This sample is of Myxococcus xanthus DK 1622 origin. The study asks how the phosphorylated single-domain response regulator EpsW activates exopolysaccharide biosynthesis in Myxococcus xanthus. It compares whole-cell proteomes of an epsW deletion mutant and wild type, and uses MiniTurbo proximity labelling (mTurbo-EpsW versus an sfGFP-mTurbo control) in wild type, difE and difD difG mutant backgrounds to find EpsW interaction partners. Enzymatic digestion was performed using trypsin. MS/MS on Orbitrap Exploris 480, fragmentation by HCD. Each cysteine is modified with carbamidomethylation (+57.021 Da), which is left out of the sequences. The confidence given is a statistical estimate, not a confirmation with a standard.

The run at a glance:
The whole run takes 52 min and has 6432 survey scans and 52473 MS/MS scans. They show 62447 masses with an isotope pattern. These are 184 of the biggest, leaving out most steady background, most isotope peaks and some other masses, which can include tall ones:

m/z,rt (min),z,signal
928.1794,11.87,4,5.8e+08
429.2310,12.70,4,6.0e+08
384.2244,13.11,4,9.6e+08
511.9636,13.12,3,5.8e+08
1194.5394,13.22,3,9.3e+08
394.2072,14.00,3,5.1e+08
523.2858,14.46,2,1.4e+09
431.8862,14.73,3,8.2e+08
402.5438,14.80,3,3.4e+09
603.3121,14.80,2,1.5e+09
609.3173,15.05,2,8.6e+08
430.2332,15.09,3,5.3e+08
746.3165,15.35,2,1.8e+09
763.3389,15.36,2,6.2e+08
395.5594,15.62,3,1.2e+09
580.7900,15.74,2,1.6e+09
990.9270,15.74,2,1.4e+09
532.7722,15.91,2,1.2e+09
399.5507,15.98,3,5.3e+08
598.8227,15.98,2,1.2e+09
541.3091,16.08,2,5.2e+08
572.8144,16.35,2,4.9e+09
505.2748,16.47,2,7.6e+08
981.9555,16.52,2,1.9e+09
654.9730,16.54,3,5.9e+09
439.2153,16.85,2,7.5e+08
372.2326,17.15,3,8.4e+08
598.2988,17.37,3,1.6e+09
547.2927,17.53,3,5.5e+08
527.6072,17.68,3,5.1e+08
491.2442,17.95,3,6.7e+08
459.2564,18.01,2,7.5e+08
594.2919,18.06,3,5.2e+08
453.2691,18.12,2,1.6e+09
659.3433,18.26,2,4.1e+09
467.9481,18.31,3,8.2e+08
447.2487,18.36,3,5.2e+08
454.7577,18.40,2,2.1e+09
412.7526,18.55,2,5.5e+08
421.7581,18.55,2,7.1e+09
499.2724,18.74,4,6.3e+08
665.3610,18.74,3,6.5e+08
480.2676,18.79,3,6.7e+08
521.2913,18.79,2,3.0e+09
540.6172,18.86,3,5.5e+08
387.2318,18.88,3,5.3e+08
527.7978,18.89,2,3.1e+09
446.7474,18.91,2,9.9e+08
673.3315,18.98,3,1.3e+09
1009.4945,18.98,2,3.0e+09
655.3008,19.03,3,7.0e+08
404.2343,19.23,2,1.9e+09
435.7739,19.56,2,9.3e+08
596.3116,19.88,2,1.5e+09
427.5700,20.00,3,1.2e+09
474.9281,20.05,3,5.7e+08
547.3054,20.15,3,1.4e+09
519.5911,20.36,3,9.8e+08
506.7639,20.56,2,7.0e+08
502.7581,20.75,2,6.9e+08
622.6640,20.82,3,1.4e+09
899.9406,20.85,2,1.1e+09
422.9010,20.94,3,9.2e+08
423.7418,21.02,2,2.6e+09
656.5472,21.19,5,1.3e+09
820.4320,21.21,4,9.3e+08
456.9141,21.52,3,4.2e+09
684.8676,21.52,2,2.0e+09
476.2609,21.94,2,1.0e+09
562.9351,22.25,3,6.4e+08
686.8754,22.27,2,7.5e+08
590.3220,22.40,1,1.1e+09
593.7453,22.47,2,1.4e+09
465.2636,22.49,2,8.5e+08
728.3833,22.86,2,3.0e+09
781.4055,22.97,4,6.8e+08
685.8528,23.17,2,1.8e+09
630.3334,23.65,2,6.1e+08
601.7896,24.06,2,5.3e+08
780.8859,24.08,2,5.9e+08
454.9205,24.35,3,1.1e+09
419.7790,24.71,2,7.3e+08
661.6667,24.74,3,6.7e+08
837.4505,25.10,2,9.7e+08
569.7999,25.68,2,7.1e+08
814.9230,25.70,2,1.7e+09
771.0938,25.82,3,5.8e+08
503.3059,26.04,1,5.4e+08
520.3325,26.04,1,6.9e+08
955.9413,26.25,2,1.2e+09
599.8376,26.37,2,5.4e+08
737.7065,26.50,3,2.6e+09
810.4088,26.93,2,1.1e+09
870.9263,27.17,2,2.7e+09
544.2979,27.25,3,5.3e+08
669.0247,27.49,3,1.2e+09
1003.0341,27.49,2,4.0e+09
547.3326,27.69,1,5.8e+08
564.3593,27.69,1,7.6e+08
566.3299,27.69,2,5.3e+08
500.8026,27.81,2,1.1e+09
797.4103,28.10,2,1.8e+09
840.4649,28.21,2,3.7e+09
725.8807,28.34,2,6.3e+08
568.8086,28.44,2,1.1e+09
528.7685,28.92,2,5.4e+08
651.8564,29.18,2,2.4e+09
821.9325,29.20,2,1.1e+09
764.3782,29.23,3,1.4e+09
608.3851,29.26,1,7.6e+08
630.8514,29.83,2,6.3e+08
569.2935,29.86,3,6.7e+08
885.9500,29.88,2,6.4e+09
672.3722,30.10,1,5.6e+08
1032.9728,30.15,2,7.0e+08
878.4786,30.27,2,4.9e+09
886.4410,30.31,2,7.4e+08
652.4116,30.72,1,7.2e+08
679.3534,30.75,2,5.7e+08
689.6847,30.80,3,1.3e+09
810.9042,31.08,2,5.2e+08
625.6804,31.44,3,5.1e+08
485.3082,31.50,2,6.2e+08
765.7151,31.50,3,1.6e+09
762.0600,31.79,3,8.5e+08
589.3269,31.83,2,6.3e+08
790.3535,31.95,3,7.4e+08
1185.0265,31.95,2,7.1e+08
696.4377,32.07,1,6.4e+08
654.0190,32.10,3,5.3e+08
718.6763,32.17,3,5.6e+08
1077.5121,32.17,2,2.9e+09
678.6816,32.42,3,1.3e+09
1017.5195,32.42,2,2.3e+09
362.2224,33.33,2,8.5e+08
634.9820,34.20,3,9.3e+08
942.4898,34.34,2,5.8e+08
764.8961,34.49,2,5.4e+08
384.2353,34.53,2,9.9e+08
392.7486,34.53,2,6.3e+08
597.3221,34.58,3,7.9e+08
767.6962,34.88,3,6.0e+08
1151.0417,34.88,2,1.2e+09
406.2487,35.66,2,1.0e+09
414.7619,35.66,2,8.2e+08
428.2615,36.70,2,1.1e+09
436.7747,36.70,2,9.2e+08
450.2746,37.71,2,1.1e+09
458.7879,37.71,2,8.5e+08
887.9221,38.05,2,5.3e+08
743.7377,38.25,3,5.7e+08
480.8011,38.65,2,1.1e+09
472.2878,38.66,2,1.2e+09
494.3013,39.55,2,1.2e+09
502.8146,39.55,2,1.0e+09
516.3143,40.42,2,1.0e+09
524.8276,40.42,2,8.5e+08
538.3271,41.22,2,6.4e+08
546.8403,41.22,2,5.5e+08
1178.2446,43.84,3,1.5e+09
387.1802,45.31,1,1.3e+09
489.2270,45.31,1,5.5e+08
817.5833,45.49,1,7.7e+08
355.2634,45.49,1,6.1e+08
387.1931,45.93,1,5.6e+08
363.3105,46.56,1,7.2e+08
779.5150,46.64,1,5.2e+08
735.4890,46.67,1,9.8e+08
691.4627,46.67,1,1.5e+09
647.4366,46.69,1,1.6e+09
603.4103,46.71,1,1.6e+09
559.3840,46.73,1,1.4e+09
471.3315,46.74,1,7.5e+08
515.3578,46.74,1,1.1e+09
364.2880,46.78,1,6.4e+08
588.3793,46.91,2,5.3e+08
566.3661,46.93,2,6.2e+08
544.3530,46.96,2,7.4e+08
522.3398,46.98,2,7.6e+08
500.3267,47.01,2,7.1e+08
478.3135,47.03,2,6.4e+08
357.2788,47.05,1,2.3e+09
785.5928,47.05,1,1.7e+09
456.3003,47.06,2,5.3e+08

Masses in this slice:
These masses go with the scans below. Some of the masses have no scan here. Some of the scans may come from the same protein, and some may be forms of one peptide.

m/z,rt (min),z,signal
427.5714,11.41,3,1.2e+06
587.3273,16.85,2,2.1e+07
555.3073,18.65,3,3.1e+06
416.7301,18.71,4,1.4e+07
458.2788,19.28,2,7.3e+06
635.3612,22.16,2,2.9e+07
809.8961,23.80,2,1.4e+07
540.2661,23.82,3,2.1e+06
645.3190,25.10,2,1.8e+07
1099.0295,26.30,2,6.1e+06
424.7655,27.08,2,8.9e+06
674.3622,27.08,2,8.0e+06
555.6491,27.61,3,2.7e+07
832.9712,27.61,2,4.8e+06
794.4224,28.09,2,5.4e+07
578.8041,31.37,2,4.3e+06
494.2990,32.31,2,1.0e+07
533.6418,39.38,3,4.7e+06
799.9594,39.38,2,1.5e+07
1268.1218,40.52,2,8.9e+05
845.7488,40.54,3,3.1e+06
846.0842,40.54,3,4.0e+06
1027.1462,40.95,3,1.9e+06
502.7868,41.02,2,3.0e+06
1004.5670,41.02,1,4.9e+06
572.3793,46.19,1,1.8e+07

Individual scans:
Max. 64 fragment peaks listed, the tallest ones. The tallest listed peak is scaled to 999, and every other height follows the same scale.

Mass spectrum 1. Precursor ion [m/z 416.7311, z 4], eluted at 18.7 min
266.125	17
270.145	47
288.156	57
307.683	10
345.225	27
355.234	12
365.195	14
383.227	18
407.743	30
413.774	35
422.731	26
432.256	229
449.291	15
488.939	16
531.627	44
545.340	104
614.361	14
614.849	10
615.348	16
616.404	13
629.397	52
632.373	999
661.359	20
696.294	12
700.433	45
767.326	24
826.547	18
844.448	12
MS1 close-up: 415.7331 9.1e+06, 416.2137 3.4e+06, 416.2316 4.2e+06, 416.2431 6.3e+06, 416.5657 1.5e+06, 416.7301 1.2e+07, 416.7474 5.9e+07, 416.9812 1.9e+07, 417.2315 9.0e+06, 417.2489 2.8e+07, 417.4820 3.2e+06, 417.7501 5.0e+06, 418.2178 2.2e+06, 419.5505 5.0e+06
Top candidate: AGAHVSDEAPLKLEVK
Conf.: 90%
Protein: Thiol:disulfide interchange protein DsbD N-terminal domain-containing protein (MXAN_3062, Q1D7V3)
Peak identities: 413.774: y7++; 449.291: y8++; 488.939: y13+++; 531.627: y15+++; 614.849: y11++; 616.404: y5; 767.326: b8; 826.547: y7

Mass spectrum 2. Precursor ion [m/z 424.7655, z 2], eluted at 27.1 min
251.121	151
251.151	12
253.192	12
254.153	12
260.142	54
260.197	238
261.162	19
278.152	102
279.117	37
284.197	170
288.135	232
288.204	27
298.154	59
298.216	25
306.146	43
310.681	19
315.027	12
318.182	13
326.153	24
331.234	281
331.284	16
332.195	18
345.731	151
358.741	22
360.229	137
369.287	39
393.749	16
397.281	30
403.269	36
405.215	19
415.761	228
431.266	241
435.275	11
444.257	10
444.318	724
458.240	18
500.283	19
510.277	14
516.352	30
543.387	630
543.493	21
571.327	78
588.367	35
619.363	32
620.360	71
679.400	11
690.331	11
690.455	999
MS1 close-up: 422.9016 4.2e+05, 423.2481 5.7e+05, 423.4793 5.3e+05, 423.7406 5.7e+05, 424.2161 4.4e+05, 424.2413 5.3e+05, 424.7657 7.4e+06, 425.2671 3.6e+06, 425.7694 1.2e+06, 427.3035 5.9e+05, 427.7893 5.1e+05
Top candidate: GTFVLAIK
Conf.: 99%
Protein: Thiol:disulfide interchange protein DsbD N-terminal domain-containing protein (MXAN_3062, Q1D7V3)
Peak identities: 260.197: y2; 278.152: a3; 284.197: internal-VLA; 288.135: b3-H2O; 306.146: b3; 331.234: y3; 345.731: y6++; 360.229: internal-FVL; 397.281: internal-VLAI; 405.215: b4; 415.761: prec-H2O++; 431.266: internal-FVLA; 444.318: y4; 500.283: b5-H2O; 543.387: y5; 571.327: b6-H2O; 690.455: y6

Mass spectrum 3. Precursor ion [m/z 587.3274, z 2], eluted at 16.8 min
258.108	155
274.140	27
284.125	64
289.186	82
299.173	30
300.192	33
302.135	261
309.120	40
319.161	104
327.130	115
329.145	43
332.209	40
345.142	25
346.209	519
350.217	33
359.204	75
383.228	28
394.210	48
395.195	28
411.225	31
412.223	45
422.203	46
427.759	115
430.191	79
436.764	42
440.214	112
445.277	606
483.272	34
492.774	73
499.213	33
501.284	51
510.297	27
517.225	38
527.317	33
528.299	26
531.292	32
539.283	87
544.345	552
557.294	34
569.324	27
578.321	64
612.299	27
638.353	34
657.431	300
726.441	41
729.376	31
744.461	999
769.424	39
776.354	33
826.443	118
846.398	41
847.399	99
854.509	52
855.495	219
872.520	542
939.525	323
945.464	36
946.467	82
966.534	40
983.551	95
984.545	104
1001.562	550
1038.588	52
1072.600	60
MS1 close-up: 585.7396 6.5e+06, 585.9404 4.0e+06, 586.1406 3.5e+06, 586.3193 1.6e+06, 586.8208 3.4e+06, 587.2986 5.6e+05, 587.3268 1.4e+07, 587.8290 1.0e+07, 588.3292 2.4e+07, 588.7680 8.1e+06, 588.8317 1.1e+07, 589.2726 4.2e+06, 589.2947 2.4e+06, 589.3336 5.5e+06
Top candidate: TAEQSLVVGAAK
Conf.: 99%
Protein: Polyketide synthase type I (MXAN_4529, Q1D3S6)
Peak identities: 258.108: internal-EQ; 274.140: a3; 284.125: b3-H2O; 289.186: y3; 299.173: internal-VGAA; 300.192: internal-SLV; 302.135: b3; 327.130: internal-EQS-H2O; 329.145: internal-AEQ; 345.142: internal-EQS; 346.209: y4; 427.759: y9-H2O++; 430.191: b4; 436.764: y9++; 445.277: y5; 492.774: y10-NH3++; 499.213: b5-H2O; 501.284: y10++; 517.225: b5; 527.317: y6-NH3; 544.345: y6; 578.321: prec-H2O++; 612.299: b6-H2O; 657.431: y7; 729.376: b7; 744.461: y8; 854.509: y9-H2O; 855.495: y9-NH3; 872.520: y9; 983.551: y10-H2O; 984.545: y10-NH3; 1001.562: y10; 1072.600: y11

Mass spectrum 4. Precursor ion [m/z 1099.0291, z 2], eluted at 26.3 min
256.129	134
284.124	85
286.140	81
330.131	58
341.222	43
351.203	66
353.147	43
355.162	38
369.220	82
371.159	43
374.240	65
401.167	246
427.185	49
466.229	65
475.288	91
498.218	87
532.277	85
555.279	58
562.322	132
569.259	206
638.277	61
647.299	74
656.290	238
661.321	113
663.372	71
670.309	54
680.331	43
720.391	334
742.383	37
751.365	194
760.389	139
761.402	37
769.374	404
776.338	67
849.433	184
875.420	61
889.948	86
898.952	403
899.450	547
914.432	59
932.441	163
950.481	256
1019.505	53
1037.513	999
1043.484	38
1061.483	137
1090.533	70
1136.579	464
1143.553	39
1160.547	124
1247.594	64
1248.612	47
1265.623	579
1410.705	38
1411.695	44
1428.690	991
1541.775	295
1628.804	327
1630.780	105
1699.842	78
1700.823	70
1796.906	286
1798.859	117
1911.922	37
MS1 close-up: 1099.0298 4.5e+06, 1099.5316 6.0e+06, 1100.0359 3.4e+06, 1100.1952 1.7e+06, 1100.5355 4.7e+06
Top candidate: ADVDPASLYEVSTEGTSTQVK
Conf.: 99%
Protein: Thiol:disulfide interchange protein DsbD N-terminal domain-containing protein (MXAN_3062, Q1D7V3)
Peak identities: 256.129: internal-PAS; 284.124: internal-DPA; 286.140: b3; 330.131: internal-DVD; 371.159: internal-DPAS; 374.240: y3; 401.167: b4; 427.185: internal-DVDP; 475.288: y4; 498.218: b5; 532.277: internal-PASLY; 562.322: y5; 569.259: b6; 638.277: b7-H2O; 656.290: b7; 661.321: internal-PASLYE; 663.372: y6; 720.391: y7; 751.365: b8-H2O; 769.374: b8; 849.433: y8; 889.948: y17-H2O++; 898.952: y17++; 899.450: y17++ 13C; 914.432: b9-H2O; 932.441: b9; 950.481: y9; 1019.505: y10-H2O; 1037.513: y10; 1061.483: b10; 1136.579: y11; 1160.547: b11; 1265.623: y12; 1428.690: y13; 1541.775: y14; 1628.804: y15; 1699.842: y16; 1796.906: y17; 1911.922: y18

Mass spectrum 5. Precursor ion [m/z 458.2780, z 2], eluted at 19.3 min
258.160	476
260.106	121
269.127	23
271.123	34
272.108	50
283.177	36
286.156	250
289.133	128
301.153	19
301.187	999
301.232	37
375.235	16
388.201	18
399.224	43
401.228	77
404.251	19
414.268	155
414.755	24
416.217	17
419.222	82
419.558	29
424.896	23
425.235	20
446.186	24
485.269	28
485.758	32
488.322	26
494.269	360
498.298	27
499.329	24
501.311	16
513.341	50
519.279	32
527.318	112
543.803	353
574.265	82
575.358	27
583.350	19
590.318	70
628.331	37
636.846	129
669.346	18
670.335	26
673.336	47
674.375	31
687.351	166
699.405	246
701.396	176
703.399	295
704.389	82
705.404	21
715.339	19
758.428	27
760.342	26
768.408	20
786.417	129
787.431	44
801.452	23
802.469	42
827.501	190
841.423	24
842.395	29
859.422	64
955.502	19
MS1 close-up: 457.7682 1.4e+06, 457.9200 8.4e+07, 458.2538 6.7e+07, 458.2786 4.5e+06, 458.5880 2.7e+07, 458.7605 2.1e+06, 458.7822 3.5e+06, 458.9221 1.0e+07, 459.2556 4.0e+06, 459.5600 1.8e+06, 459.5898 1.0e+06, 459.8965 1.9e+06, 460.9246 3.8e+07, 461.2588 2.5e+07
Top candidate: LVLADSVAK
Conf.: 90%
Protein: Thiol:disulfide interchange protein DsbD N-terminal domain-containing protein (MXAN_3062, Q1D7V3)
Peak identities: 404.251: y4; 519.279: y5; 590.318: y6; 703.399: y7; 802.469: y8
Likely also present: VWVCKGEVLPGK, 3+, precursor 457.92. Ions: 286.156: b2; 301.187: y3; 513.341: y5; 699.405: y7; 827.501: y8; 859.422: b7

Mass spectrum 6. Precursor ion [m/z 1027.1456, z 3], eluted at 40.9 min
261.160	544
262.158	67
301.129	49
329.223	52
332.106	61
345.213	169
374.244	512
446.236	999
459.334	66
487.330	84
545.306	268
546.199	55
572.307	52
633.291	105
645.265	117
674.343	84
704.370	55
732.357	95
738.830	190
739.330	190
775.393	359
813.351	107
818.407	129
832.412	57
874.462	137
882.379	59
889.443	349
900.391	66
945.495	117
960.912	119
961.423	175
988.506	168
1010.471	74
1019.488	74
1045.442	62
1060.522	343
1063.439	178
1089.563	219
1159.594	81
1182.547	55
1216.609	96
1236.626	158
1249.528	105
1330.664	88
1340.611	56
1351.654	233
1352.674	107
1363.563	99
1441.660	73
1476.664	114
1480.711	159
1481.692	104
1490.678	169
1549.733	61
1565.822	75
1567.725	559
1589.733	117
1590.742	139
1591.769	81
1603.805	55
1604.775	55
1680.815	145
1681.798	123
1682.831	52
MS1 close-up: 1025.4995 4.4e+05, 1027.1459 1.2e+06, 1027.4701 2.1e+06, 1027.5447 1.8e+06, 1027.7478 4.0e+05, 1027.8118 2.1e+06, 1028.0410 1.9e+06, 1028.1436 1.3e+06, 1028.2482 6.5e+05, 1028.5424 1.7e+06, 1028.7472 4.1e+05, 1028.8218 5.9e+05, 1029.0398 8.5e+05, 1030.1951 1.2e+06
Top candidate: FPGGGNDPASYWNLLCNGVDAVTEVPSSR
Conf.: 99%
Protein: Polyketide synthase type I (MXAN_4529, Q1D3S6)
Peak identities: 446.236: y4; 545.306: y5; 645.265: b7; 674.343: y6; 775.393: y7; 813.351: b9; 874.462: y8; 882.379: b10-H2O; 900.391: b10; 945.495: y9; 1045.442: b11-H2O; 1060.522: y10; 1063.439: b11; 1159.594: y11; 1216.609: y12; 1249.528: b12; 1330.664: y13; 1363.563: b13; 1476.664: b14; 1490.678: y14; 1589.733: b15; 1590.742: b15 13C; 1603.805: y15
Likely also present: FLLISEDFTVANDMLTPK, 2+, precursor 1027.53. Ions: 261.160: b2; 345.213: y3; 374.244: b3; 487.330: b4; 818.407: y7; 889.443: y8; 988.506: y9; 1089.563: y10; 1236.626: y11; 1351.654: y12; 1567.725: y14; 1680.815: y15

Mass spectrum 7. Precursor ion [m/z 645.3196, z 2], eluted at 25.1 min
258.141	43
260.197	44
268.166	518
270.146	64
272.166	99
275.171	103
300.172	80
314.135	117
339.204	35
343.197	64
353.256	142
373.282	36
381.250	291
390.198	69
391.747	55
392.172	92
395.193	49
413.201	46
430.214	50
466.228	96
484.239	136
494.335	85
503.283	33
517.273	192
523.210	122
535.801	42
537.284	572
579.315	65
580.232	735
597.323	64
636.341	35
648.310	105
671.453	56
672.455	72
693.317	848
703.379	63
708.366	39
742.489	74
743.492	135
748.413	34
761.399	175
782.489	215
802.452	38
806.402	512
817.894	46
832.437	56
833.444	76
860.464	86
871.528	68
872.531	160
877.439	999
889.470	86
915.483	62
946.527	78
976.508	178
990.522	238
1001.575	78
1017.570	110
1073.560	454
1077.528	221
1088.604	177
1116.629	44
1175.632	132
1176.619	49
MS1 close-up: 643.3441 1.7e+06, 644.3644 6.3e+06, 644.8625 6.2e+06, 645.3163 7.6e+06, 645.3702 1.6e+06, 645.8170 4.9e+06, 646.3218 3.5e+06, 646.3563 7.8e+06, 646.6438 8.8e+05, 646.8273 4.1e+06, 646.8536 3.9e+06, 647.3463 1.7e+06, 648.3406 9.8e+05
Top candidate: SEPVAIIGMGCR
Conf.: 99%
Protein: Polyketide synthase type I (MXAN_4529, Q1D3S6)
Peak identities: 268.166: internal-PVA; 314.135: b3; 381.250: internal-PVAI; 392.172: y3; 395.193: b4-H2O; 413.201: b4; 466.228: b5-H2O; 484.239: b5; 494.335: internal-PVAII; 523.210: y4; 537.284: y10++; 579.315: b6-H2O; 580.232: y5; 597.323: b6; 693.317: y6; 806.402: y7; 877.439: y8; 976.508: y9; 1073.560: y10

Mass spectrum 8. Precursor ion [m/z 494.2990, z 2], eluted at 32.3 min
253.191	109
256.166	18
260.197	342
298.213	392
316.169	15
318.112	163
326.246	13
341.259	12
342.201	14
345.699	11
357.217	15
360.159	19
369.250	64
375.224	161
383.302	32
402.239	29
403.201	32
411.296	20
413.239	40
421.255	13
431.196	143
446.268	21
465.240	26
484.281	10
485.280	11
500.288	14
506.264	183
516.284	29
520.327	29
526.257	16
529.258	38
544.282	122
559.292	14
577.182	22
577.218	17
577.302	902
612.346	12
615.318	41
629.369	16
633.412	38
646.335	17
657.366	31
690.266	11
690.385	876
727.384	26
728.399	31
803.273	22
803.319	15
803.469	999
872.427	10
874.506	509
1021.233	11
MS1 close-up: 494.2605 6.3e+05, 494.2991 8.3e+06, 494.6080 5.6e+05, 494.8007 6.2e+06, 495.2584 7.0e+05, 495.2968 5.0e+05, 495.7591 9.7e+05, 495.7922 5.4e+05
Top candidate: LALLAMDLK
Conf.: 99%
Protein: Polyketide synthase type I (MXAN_4529, Q1D3S6)
Peak identities: 260.197: y2; 298.213: b3; 316.169: internal-LAM; 318.112: internal-AMD; 345.699: y6++; 357.217: y3-H2O; 360.159: internal-MDL; 369.250: internal-ALLA; 375.224: y3; 383.302: a4; 402.239: y7++; 411.296: b4; 431.196: internal-LAMD; 506.264: y4; 559.292: y5-H2O; 577.302: y5; 690.385: y6; 728.399: b7; 803.469: y7; 874.506: y8

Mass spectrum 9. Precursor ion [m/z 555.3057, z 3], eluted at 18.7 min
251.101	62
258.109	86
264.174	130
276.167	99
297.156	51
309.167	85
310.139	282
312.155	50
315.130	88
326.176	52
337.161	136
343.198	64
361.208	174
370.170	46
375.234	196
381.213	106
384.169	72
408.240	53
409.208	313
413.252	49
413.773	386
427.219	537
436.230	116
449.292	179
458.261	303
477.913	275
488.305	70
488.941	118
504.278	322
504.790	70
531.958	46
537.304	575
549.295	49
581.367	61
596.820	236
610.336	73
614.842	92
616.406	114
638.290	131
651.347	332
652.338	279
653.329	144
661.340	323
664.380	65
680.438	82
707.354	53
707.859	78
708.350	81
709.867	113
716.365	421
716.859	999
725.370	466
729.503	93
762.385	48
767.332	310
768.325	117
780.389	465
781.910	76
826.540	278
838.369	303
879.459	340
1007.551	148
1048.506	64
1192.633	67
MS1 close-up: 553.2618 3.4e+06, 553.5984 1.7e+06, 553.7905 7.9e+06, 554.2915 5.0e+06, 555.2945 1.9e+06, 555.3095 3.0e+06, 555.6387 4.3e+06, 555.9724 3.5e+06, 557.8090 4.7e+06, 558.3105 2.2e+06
Same neutral mass as scan 1, at another charge and at about the same time. The peaks in common include scan 1's b8, y5, y7, y7++, y8++, y11++ and y13+++.
Top candidate: AGAHVSDEAPLKLEVK
Conf.: 99%
Protein: Thiol:disulfide interchange protein DsbD N-terminal domain-containing protein (MXAN_3062, Q1D7V3)
Peak identities: 309.167: a4; 337.161: b4; 384.169: b8++; 413.773: y7++; 436.230: b5; 449.292: y8++; 488.305: y4; 488.941: y13+++; 581.367: internal-PLKLE; 614.842: y11++; 616.406: y5; 638.290: b7; 664.380: y12++; 680.438: internal-PLKLEV; 709.867: b14++; 767.332: b8; 826.540: y7; 838.369: b9; 1048.506: b11
Likely also present: TLQEGQKVEFEVTR, 3+, precursor 555.29. Ions: 276.167: y2; 343.198: b3; 375.234: y3; 504.278: y4; 651.347: y5; 780.389: y6; 879.459: y7; 1007.551: y8; 1192.633: y10

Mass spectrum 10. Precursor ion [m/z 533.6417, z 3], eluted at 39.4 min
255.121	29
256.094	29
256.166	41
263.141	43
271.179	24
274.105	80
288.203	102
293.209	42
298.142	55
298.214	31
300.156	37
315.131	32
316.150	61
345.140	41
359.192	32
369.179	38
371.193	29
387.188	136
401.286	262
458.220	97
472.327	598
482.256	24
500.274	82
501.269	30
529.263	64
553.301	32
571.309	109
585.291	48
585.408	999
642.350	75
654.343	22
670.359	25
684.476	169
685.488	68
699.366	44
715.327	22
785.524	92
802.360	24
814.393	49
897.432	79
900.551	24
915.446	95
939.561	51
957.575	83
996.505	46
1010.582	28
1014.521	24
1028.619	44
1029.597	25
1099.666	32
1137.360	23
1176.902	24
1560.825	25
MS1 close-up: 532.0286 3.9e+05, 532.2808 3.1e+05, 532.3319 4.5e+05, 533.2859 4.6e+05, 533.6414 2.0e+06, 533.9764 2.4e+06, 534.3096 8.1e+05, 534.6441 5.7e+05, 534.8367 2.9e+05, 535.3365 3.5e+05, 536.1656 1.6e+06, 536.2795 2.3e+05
Top candidate: LSDALAAGDTVLALIR
Conf.: 99%
Protein: Polyketide synthase type I (MXAN_4529, Q1D3S6)
Peak identities: 256.094: internal-SDA-H2O; 256.166: internal-ALA; 271.179: y2-NH3; 274.105: internal-SDA; 288.203: y2; 293.209: y5++; 298.142: b3-H2O; 298.214: internal-LAL; 300.156: internal-DAL; 315.131: internal-AAGD; 316.150: b3; 345.140: internal-AGDT; 359.192: a4; 369.179: b4-H2O; 371.193: internal-DALA; 387.188: b4; 401.286: y3; 472.327: y4; 482.256: b5-H2O; 500.274: b5; 553.301: b6-H2O; 571.309: b6; 585.408: y5; 642.350: b7; 684.476: y6; 699.366: b8; 785.524: y7; 814.393: b9; 897.432: b10-H2O; 900.551: y8; 915.446: b10; 939.561: y9-H2O; 957.575: y9; 996.505: b11-H2O; 1014.521: b11; 1028.619: y10; 1099.666: y11

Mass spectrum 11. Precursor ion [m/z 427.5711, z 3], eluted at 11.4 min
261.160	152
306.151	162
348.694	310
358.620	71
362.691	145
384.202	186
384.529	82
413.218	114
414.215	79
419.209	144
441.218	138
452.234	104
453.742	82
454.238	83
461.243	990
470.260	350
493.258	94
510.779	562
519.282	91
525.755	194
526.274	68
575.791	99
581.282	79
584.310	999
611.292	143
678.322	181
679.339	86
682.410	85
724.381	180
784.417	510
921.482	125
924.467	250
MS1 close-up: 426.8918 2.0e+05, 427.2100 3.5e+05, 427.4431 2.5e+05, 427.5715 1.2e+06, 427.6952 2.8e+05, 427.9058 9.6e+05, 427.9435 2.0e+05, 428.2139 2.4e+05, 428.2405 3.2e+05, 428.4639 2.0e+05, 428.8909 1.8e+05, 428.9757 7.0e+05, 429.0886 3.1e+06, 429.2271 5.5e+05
Top candidate: unassigned

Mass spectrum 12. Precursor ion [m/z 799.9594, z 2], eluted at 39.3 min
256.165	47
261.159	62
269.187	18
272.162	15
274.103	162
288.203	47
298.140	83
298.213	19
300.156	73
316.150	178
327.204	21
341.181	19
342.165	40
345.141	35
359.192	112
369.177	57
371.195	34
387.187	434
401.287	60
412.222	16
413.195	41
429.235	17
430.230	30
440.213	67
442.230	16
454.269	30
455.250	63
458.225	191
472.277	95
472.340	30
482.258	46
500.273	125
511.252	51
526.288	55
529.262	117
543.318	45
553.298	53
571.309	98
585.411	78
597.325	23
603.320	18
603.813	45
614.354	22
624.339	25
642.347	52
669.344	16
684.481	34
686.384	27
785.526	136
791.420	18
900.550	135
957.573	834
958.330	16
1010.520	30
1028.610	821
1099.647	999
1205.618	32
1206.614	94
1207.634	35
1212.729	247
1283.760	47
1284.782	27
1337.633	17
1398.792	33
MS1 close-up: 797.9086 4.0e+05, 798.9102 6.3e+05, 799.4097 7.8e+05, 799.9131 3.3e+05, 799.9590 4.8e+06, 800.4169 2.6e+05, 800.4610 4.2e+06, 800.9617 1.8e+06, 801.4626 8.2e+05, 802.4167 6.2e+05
Same neutral mass as scan 10, in a different charge state and at about the same time. Shared peaks include that scan's y3, y5, y6, y7, y8, y9, y10 and y11.
Top candidate: LSDALAAGDTVLALIR
Conf.: 99%
Protein: Polyketide synthase type I (MXAN_4529, Q1D3S6)
Peak identities: 256.165: internal-ALA; 274.103: internal-SDA; 288.203: y2; 298.140: b3-H2O; 298.213: internal-LAL; 300.156: internal-DAL; 316.150: b3; 327.204: internal-ALAA; 345.141: internal-AGDT; 359.192: a4; 369.177: b4-H2O; 371.195: internal-DALA; 387.187: b4; 401.287: y3; 429.235: internal-DTVL; 472.277: a5; 482.258: b5-H2O; 500.273: b5; 543.318: a6; 553.298: b6-H2O; 571.309: b6; 585.411: y5; 614.354: a7; 624.339: b7-H2O; 642.347: b7; 684.481: y6; 785.526: y7; 900.550: y8; 957.573: y9; 1028.610: y10; 1099.647: y11; 1212.729: y12; 1283.760: y13; 1398.792: y14

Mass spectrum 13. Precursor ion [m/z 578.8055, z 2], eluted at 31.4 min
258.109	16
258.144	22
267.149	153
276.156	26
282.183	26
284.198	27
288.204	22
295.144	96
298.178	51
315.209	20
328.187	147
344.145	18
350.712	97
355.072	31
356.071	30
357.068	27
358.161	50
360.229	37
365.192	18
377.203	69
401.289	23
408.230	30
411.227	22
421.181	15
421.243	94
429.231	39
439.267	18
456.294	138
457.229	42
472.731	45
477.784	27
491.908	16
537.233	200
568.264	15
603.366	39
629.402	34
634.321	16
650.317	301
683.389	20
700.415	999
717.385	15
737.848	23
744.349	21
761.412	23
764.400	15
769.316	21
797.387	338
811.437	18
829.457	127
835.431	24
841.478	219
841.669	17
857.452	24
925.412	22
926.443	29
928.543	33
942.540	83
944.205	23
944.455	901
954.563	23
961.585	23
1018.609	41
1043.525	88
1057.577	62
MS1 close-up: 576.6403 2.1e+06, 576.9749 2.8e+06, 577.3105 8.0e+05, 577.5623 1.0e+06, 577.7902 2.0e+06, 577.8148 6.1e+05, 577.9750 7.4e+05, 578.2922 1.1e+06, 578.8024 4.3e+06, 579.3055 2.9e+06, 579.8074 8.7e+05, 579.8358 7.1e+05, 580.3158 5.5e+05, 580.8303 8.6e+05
Top candidate: LVFFICTEK
Conf.: 99%
Protein: Thiol:disulfide interchange protein DsbD N-terminal domain-containing protein (MXAN_3062, Q1D7V3)
Peak identities: 258.144: y2-H2O; 276.156: y2; 360.229: b3; 377.203: y3; 408.230: internal-FFI; 472.731: y7++; 537.233: y4; 650.317: y5; 797.387: y6; 926.443: y7-H2O; 944.455: y7; 1043.525: y8
Likely also present: VDLEPFPALR, 2+, precursor 578.82. Ions: 288.204: y2; 328.187: b3; 456.294: y4; 457.229: b4; 700.415: y6; 829.457: y7; 942.540: y8

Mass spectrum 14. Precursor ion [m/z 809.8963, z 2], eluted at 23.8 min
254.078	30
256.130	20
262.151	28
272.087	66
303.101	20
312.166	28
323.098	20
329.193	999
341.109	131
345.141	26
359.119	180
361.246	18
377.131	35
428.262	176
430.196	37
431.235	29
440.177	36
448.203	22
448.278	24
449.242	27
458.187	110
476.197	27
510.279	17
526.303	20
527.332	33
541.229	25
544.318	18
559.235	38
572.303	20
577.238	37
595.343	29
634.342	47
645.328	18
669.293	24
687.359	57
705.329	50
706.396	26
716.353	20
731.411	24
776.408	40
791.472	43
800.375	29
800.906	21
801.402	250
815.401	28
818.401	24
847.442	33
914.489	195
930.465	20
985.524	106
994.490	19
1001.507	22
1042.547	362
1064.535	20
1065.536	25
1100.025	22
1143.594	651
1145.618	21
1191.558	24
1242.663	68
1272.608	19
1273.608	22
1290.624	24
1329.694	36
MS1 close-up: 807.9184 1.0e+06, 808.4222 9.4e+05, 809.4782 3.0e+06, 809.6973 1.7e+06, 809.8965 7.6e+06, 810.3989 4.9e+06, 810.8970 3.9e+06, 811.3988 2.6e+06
Top candidate: DSSSVTGAINCVVPGR
Conf.: 99%
Protein: Polyketide synthase type I (MXAN_4529, Q1D3S6)
Peak identities: 272.087: b3-H2O; 312.166: y3-NH3; 329.193: y3; 359.119: b4-H2O; 377.131: b4; 428.262: y4; 448.203: a5; 458.187: b5-H2O; 476.197: b5; 527.332: y5; 559.235: b6-H2O; 572.303: y11++; 687.359: y6; 800.375: b9-H2O; 801.402: y7; 914.489: y8; 985.524: y9; 1042.547: y10; 1143.594: y11; 1242.663: y12; 1329.694: y13

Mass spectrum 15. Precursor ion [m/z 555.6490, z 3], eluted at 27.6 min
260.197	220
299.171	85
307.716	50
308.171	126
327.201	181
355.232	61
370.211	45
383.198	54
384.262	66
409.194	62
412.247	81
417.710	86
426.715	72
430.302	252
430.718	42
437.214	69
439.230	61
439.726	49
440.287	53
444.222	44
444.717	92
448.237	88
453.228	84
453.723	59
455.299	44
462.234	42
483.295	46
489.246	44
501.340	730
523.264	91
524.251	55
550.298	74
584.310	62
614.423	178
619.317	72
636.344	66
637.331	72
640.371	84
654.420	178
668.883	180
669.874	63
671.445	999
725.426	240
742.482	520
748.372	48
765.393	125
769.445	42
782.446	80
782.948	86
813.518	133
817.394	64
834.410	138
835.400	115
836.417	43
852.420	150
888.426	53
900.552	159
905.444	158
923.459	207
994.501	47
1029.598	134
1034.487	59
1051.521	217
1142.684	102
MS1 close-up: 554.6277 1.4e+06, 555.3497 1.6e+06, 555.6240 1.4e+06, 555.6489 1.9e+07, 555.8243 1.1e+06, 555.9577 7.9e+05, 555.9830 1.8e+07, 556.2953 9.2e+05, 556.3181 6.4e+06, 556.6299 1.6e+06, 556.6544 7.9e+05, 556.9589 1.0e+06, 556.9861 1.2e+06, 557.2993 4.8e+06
Top candidate: TNIGHLESAAGIAGIIK
Conf.: 99%
Protein: Polyketide synthase type I (MXAN_4529, Q1D3S6)
Peak identities: 260.197: y2; 299.171: internal-GIAG; 307.716: y6++; 308.171: internal-IGH; 355.232: internal-IAGI; 383.198: b7++; 417.710: b8-H2O++; 426.715: b8++; 430.302: y4; 437.214: internal-GHLE; 453.228: b9-H2O++; 453.723: b9-NH3++; 462.234: b9++; 501.340: y5; 523.264: b5; 614.423: y6; 619.317: b6-NH3; 636.344: b6; 640.371: y13++; 654.420: y7-NH3; 668.883: y14++; 671.445: y7; 725.426: y15++; 742.482: y8; 765.393: b7; 782.446: y16++; 782.948: y16++ 13C; 813.518: y9; 834.410: b8-H2O; 835.400: b8-NH3; 852.420: b8; 900.552: y10; 905.444: b9-H2O; 923.459: b9; 994.501: b10; 1029.598: y11; 1034.487: b11-NH3; 1051.521: b11; 1142.684: y12

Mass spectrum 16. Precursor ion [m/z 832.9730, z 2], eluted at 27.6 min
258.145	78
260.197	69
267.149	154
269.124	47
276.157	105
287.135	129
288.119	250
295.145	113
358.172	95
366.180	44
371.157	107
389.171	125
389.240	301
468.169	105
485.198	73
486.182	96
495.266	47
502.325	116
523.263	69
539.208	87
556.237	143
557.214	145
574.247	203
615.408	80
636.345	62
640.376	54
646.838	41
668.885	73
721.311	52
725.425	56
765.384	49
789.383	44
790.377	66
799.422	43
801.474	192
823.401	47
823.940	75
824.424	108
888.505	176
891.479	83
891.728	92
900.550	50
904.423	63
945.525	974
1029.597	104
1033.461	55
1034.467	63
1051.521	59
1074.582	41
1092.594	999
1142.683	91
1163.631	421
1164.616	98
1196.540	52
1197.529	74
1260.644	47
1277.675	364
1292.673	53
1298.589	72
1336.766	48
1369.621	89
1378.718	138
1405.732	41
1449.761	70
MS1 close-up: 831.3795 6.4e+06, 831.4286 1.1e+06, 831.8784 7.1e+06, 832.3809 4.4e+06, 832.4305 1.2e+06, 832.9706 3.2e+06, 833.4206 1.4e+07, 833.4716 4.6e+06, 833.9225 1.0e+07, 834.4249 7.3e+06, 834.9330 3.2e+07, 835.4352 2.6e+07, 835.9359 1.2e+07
The same neutral mass as scan 15, at another charge and at about the same time. Recurring here: scan 15's b11, y2, y10, y11, y12, y13++, y14++ and y15++.
Top candidate: TNIGHLESAAGIAGIIK
Conf.: 90%
Protein: Polyketide synthase type I (MXAN_4529, Q1D3S6)
Peak identities: 260.197: y2; 495.266: a5; 523.263: b5; 636.345: b6; 640.376: y13++; 646.838: b14++; 668.885: y14++; 725.425: y15++; 765.384: b7; 900.550: y10; 1029.597: y11; 1051.521: b11; 1142.683: y12; 1164.616: b12; 1292.673: b14; 1336.766: y14; 1405.732: b15

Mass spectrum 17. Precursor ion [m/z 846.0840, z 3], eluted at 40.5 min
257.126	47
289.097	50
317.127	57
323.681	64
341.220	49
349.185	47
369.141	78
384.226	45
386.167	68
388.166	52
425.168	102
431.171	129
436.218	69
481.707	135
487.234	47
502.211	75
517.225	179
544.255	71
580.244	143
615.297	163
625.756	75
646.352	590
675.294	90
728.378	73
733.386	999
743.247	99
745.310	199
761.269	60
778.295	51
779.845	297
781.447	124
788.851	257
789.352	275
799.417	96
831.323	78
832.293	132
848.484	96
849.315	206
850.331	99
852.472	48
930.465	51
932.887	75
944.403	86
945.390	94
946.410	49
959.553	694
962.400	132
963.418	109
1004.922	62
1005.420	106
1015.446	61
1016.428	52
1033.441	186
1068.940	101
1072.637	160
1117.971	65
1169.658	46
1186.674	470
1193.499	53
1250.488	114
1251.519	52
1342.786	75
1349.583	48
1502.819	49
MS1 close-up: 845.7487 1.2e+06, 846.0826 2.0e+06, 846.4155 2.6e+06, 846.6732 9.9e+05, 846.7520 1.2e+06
Top candidate: QQECTMALACGVNLILSPLSSSR selected as M+1
Conf.: 99%
Protein: Polyketide synthase type I (MXAN_4529, Q1D3S6)
Peak identities: 257.126: b2; 289.097: internal-ACG; 317.127: internal-CGV; 323.681: y6++; 341.220: internal-NLI; 349.185: y3; 369.141: b3-NH3; 384.226: internal-GVNL; 386.167: b3; 388.166: internal-ACGV; 431.171: internal-CGVN; 436.218: y4; 646.352: y6; 733.386: y7; 761.269: b6-NH3; 778.295: b6; 831.323: b7-H2O; 832.293: b7-NH3; 849.315: b7; 944.403: b8-H2O; 945.390: b8-NH3; 959.553: y9; 962.400: b8; 1015.446: b9-H2O; 1016.428: b9-NH3; 1033.441: b9; 1072.637: y10; 1169.658: y11-NH3; 1186.674: y11; 1193.499: b10; 1250.488: b11; 1342.786: y13; 1349.583: b12; 1502.819: y14

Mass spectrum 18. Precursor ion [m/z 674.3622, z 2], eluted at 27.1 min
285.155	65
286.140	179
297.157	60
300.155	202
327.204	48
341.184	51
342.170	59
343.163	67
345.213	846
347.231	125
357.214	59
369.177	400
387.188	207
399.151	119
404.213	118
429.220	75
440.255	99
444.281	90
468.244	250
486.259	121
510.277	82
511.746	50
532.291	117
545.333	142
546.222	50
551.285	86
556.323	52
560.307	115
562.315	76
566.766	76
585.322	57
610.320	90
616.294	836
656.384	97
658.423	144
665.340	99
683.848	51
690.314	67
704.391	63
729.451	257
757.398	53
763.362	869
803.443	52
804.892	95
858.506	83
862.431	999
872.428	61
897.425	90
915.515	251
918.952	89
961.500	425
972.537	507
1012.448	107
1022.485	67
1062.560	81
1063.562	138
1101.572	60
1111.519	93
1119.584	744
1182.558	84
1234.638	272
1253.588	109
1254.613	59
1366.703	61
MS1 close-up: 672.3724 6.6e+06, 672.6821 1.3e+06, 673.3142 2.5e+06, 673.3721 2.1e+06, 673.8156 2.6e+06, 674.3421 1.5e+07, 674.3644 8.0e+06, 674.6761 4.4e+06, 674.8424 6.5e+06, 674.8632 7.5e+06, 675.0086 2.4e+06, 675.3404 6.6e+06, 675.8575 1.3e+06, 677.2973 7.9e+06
Top candidate: IDFGGEALTVPTK
Conf.: 99%
Protein: Polyketide synthase type I (MXAN_4529, Q1D3S6)
Peak identities: 327.204: y3-H2O; 345.213: y3; 444.281: y4; 545.333: y5; 560.307: y11++; 658.423: y6; 690.314: b7; 729.451: y7; 858.506: y8; 915.515: y9; 972.537: y10; 1234.638: y12
Likely also present: DIGTVVFPDADAK, 2+, precursor 674.34. Ions: 286.140: b3; 387.188: b4; 404.213: y4; 486.259: b5; 585.322: b6; 616.294: y6; 763.362: y7; 862.431: y8; 961.500: y9

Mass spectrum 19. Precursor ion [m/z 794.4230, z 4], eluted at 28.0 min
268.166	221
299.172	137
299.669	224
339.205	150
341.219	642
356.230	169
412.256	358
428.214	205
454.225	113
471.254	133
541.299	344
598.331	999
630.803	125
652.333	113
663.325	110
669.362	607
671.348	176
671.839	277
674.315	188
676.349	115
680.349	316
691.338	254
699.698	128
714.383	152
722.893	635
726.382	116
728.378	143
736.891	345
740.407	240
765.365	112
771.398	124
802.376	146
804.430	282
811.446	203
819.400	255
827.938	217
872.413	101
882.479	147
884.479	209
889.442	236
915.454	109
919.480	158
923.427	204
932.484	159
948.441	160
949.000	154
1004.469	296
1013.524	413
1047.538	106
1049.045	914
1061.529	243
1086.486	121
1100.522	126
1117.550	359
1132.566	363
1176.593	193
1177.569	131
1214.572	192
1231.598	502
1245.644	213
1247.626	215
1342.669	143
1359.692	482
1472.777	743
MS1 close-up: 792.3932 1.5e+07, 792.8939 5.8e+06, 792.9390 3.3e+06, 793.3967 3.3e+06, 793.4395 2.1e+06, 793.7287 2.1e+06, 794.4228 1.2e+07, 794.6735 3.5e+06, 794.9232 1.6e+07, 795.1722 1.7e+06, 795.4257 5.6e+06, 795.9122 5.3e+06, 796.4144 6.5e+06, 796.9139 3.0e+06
Top candidate: RGAVSSFGISGTNAHVILEEAPVAAAAPAAPSR
Conf.: 90%
Protein: Polyketide synthase type I (MXAN_4529, Q1D3S6)
Peak identities: 268.166: internal-APV; 299.669: y6++; 339.205: internal-APVA; 598.331: y6; 669.362: y7; 699.698: b21+++; 740.407: y8; 771.398: b16++; 811.446: y9; 827.938: b17++; 882.479: y10; 884.479: b18++; 949.000: b19++; 1013.524: b20++; 1049.045: b21++; 1472.777: y31-NH3++

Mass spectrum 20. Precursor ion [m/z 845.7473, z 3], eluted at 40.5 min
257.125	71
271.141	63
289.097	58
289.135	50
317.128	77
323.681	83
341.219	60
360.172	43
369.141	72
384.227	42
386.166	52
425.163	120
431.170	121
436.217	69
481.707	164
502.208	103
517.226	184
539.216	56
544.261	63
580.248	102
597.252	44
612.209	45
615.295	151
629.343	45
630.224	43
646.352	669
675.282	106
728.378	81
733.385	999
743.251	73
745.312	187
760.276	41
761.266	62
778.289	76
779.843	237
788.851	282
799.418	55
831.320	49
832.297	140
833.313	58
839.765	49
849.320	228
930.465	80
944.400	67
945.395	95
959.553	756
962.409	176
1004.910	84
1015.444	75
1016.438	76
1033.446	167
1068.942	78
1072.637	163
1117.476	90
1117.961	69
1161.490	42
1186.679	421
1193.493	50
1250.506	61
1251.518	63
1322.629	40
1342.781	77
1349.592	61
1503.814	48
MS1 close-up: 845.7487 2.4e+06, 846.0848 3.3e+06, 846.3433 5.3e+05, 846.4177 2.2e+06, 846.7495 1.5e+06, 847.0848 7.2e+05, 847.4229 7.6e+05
Top candidate: QQECTMALACGVNLILSPLSSSR
Conf.: 99%
Protein: Polyketide synthase type I (MXAN_4529, Q1D3S6)
Peak identities: 257.125: b2; 271.141: internal-GVN; 289.097: internal-ACG; 317.128: internal-CGV; 323.681: y6++; 341.219: internal-NLI; 369.141: b3-NH3; 384.227: internal-GVNL; 386.166: b3; 431.170: internal-CGVN; 436.217: y4; 630.224: b5-NH3; 646.352: y6; 733.385: y7; 760.276: b6-H2O; 761.266: b6-NH3; 778.289: b6; 831.320: b7-H2O; 832.297: b7-NH3; 849.320: b7; 944.400: b8-H2O; 945.395: b8-NH3; 959.553: y9; 962.409: b8; 1015.444: b9-H2O; 1033.446: b9; 1072.637: y10; 1186.679: y11; 1193.493: b10; 1250.506: b11; 1251.518: b11 13C; 1342.781: y13

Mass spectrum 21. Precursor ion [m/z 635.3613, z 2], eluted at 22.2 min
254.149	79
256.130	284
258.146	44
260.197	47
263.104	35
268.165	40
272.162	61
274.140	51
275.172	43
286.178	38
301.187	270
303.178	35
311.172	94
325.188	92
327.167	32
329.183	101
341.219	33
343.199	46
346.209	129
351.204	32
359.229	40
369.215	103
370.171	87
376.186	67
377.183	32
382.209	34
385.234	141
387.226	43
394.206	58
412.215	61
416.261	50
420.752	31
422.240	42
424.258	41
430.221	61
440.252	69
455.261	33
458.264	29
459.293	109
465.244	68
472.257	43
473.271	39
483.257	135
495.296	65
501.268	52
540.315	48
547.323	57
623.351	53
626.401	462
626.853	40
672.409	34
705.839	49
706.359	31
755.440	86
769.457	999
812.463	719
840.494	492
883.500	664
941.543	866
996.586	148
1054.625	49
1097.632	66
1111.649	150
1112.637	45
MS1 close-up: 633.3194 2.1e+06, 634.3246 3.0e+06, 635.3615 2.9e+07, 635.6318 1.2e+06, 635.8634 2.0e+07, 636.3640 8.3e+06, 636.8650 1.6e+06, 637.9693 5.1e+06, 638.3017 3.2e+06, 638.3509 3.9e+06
Top candidate: SAGLTAPNVLAQK
Conf.: 99%
Protein: Polyketide synthase type I (MXAN_4529, Q1D3S6)
Peak identities: 254.149: internal-GLT-H2O; 258.146: y2-NH3; 268.165: internal-LTA-H2O; 272.162: internal-GLT; 275.172: y2; 286.178: internal-LTA; 301.187: a4; 311.172: b4-H2O; 329.183: b4; 343.199: internal-AGLT; 346.209: y3; 382.209: internal-APNV; 385.234: y7++; 412.215: b5-H2O; 420.752: y8++; 424.258: internal-PNVL; 459.293: y4; 473.271: a6; 483.257: b6-H2O; 495.296: internal-PNVLA; 501.268: b6; 547.323: y11-H2O++; 623.351: internal-PNVLAQ; 626.853: prec-NH3++; 672.409: y6; 769.457: y7; 840.494: y8; 941.543: y9; 1054.625: y10; 1111.649: y11

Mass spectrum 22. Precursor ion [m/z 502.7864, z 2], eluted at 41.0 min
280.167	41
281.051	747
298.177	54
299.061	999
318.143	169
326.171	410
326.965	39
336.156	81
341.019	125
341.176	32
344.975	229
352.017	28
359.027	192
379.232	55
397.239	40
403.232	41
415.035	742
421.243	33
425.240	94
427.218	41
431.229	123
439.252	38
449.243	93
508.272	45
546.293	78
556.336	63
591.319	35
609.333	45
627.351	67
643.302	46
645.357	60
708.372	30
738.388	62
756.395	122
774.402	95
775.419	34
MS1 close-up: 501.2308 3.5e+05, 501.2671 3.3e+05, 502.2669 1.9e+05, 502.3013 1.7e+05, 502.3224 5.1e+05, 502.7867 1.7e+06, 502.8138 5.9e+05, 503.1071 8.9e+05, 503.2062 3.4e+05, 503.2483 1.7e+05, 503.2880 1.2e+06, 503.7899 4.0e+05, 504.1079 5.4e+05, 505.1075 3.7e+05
Top candidate: TFSLPVEVL
Conf.: 99%
Protein: Thiol:disulfide interchange protein DsbD N-terminal domain-containing protein (MXAN_3062, Q1D7V3)
Peak identities: 318.143: b3-H2O; 336.156: b3; 421.243: a4; 431.229: b4-H2O; 449.243: b4; 546.293: b5; 556.336: y5; 627.351: b6-H2O; 645.357: b6; 756.395: b7-H2O; 774.402: b7

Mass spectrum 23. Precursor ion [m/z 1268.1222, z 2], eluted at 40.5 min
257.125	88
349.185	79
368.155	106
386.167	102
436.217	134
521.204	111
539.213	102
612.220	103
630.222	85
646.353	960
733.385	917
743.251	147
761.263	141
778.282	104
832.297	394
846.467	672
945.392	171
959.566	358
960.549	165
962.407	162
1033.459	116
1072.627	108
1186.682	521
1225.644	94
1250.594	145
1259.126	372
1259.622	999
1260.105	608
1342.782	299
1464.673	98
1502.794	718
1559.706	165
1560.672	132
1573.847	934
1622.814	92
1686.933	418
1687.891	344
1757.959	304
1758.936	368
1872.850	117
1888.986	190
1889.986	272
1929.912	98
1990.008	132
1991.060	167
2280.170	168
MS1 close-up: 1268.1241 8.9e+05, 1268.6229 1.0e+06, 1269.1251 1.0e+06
Same neutral mass as scan 20, at another charge and at about the same time. Shared peaks include that scan's b9, y4, y6, y7, y9, y10, y11 and y13.
Top candidate: QQECTMALACGVNLILSPLSSSR
Conf.: 99%
Protein: Polyketide synthase type I (MXAN_4529, Q1D3S6)
Peak identities: 257.125: b2; 349.185: y3; 368.155: b3-H2O; 386.167: b3; 436.217: y4; 630.222: b5-NH3; 646.353: y6; 733.385: y7; 761.263: b6-NH3; 778.282: b6; 832.297: b7-NH3; 846.467: y8; 945.392: b8-NH3; 959.566: y9; 962.407: b8; 1033.459: b9; 1072.627: y10; 1186.682: y11; 1259.126: prec-H2O++; 1259.622: prec-NH3++; 1342.782: y13; 1502.794: y14; 1573.847: y15; 1686.933: y16; 1757.959: y17; 1872.850: b17-NH3; 1888.986: y18; 1889.986: y18 13C; 1990.008: y19

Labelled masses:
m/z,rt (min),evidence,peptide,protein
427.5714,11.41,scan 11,no label,-
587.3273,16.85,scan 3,TAEQSLVVGAAK,Polyketide synthase type I (Q1D3S6)
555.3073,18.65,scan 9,AGAHVSDEAPLKLEVK,Thiol:disulfide interchange protein DsbD N-terminal domain-containing protein (Q1D7V3)
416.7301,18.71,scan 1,AGAHVSDEAPLKLEVK,Thiol:disulfide interchange protein DsbD N-terminal domain-containing protein (Q1D7V3)
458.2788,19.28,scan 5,LVLADSVAK,Thiol:disulfide interchange protein DsbD N-terminal domain-containing protein (Q1D7V3)
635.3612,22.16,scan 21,SAGLTAPNVLAQK,Polyketide synthase type I (Q1D3S6)
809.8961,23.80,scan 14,DSSSVTGAINCVVPGR,Polyketide synthase type I (Q1D3S6)
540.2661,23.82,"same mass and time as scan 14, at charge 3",DSSSVTGAINCVVPGR,Polyketide synthase type I (Q1D3S6)
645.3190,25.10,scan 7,SEPVAIIGMGCR,Polyketide synthase type I (Q1D3S6)
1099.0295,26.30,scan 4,ADVDPASLYEVSTEGTSTQVK,Thiol:disulfide interchange protein DsbD N-terminal domain-containing protein (Q1D7V3)
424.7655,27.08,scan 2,GTFVLAIK,Thiol:disulfide interchange protein DsbD N-terminal domain-containing protein (Q1D7V3)
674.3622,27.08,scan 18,IDFGGEALTVPTK,Polyketide synthase type I (Q1D3S6)
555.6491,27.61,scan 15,TNIGHLESAAGIAGIIK,Polyketide synthase type I (Q1D3S6)
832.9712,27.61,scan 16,TNIGHLESAAGIAGIIK,Polyketide synthase type I (Q1D3S6)
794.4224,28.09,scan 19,RGAVSSFGISGTNAHVILEEAPVAAAAPAAPSR,Polyketide synthase type I (Q1D3S6)
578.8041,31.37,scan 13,LVFFICTEK,Thiol:disulfide interchange protein DsbD N-terminal domain-containing protein (Q1D7V3)
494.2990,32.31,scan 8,LALLAMDLK,Polyketide synthase type I (Q1D3S6)
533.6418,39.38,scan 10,LSDALAAGDTVLALIR,Polyketide synthase type I (Q1D3S6)
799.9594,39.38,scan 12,LSDALAAGDTVLALIR,Polyketide synthase type I (Q1D3S6)
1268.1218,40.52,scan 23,QQECTMALACGVNLILSPLSSSR,Polyketide synthase type I (Q1D3S6)
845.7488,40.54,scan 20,QQECTMALACGVNLILSPLSSSR,Polyketide synthase type I (Q1D3S6)
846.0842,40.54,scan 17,QQECTMALACGVNLILSPLSSSR selected as M+1,Polyketide synthase type I (Q1D3S6)
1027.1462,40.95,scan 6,FPGGGNDPASYWNLLCNGVDAVTEVPSSR,Polyketide synthase type I (Q1D3S6)
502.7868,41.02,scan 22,TFSLPVEVL,Thiol:disulfide interchange protein DsbD N-terminal domain-containing protein (Q1D7V3)
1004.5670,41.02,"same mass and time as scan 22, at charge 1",TFSLPVEVL,Thiol:disulfide interchange protein DsbD N-terminal domain-containing protein (Q1D7V3)
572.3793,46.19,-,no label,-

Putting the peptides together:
- Scans 1, 2, 4, 5, 9, 13 and 22: 6 peptides of Thiol:disulfide interchange protein DsbD N-terminal domain-containing protein (MXAN_3062, Q1D7V3). These scans cover residues 48-68, 73-80, 83-98, 109-117, 147-155 and 163-171 of its 171 residues.
- Scans 3, 6, 7, 8, 10, 12, 14, 15, 16, 17, 18, 19, 20, 21 and 23: 11 peptides of Polyketide synthase type I (MXAN_4529, Q1D3S6). These scans cover residues 16-24, 35-75, 174-189, 223-245, 282-297, 307-319, 366-394, 417-429 and 442-474 of its 1862 residues.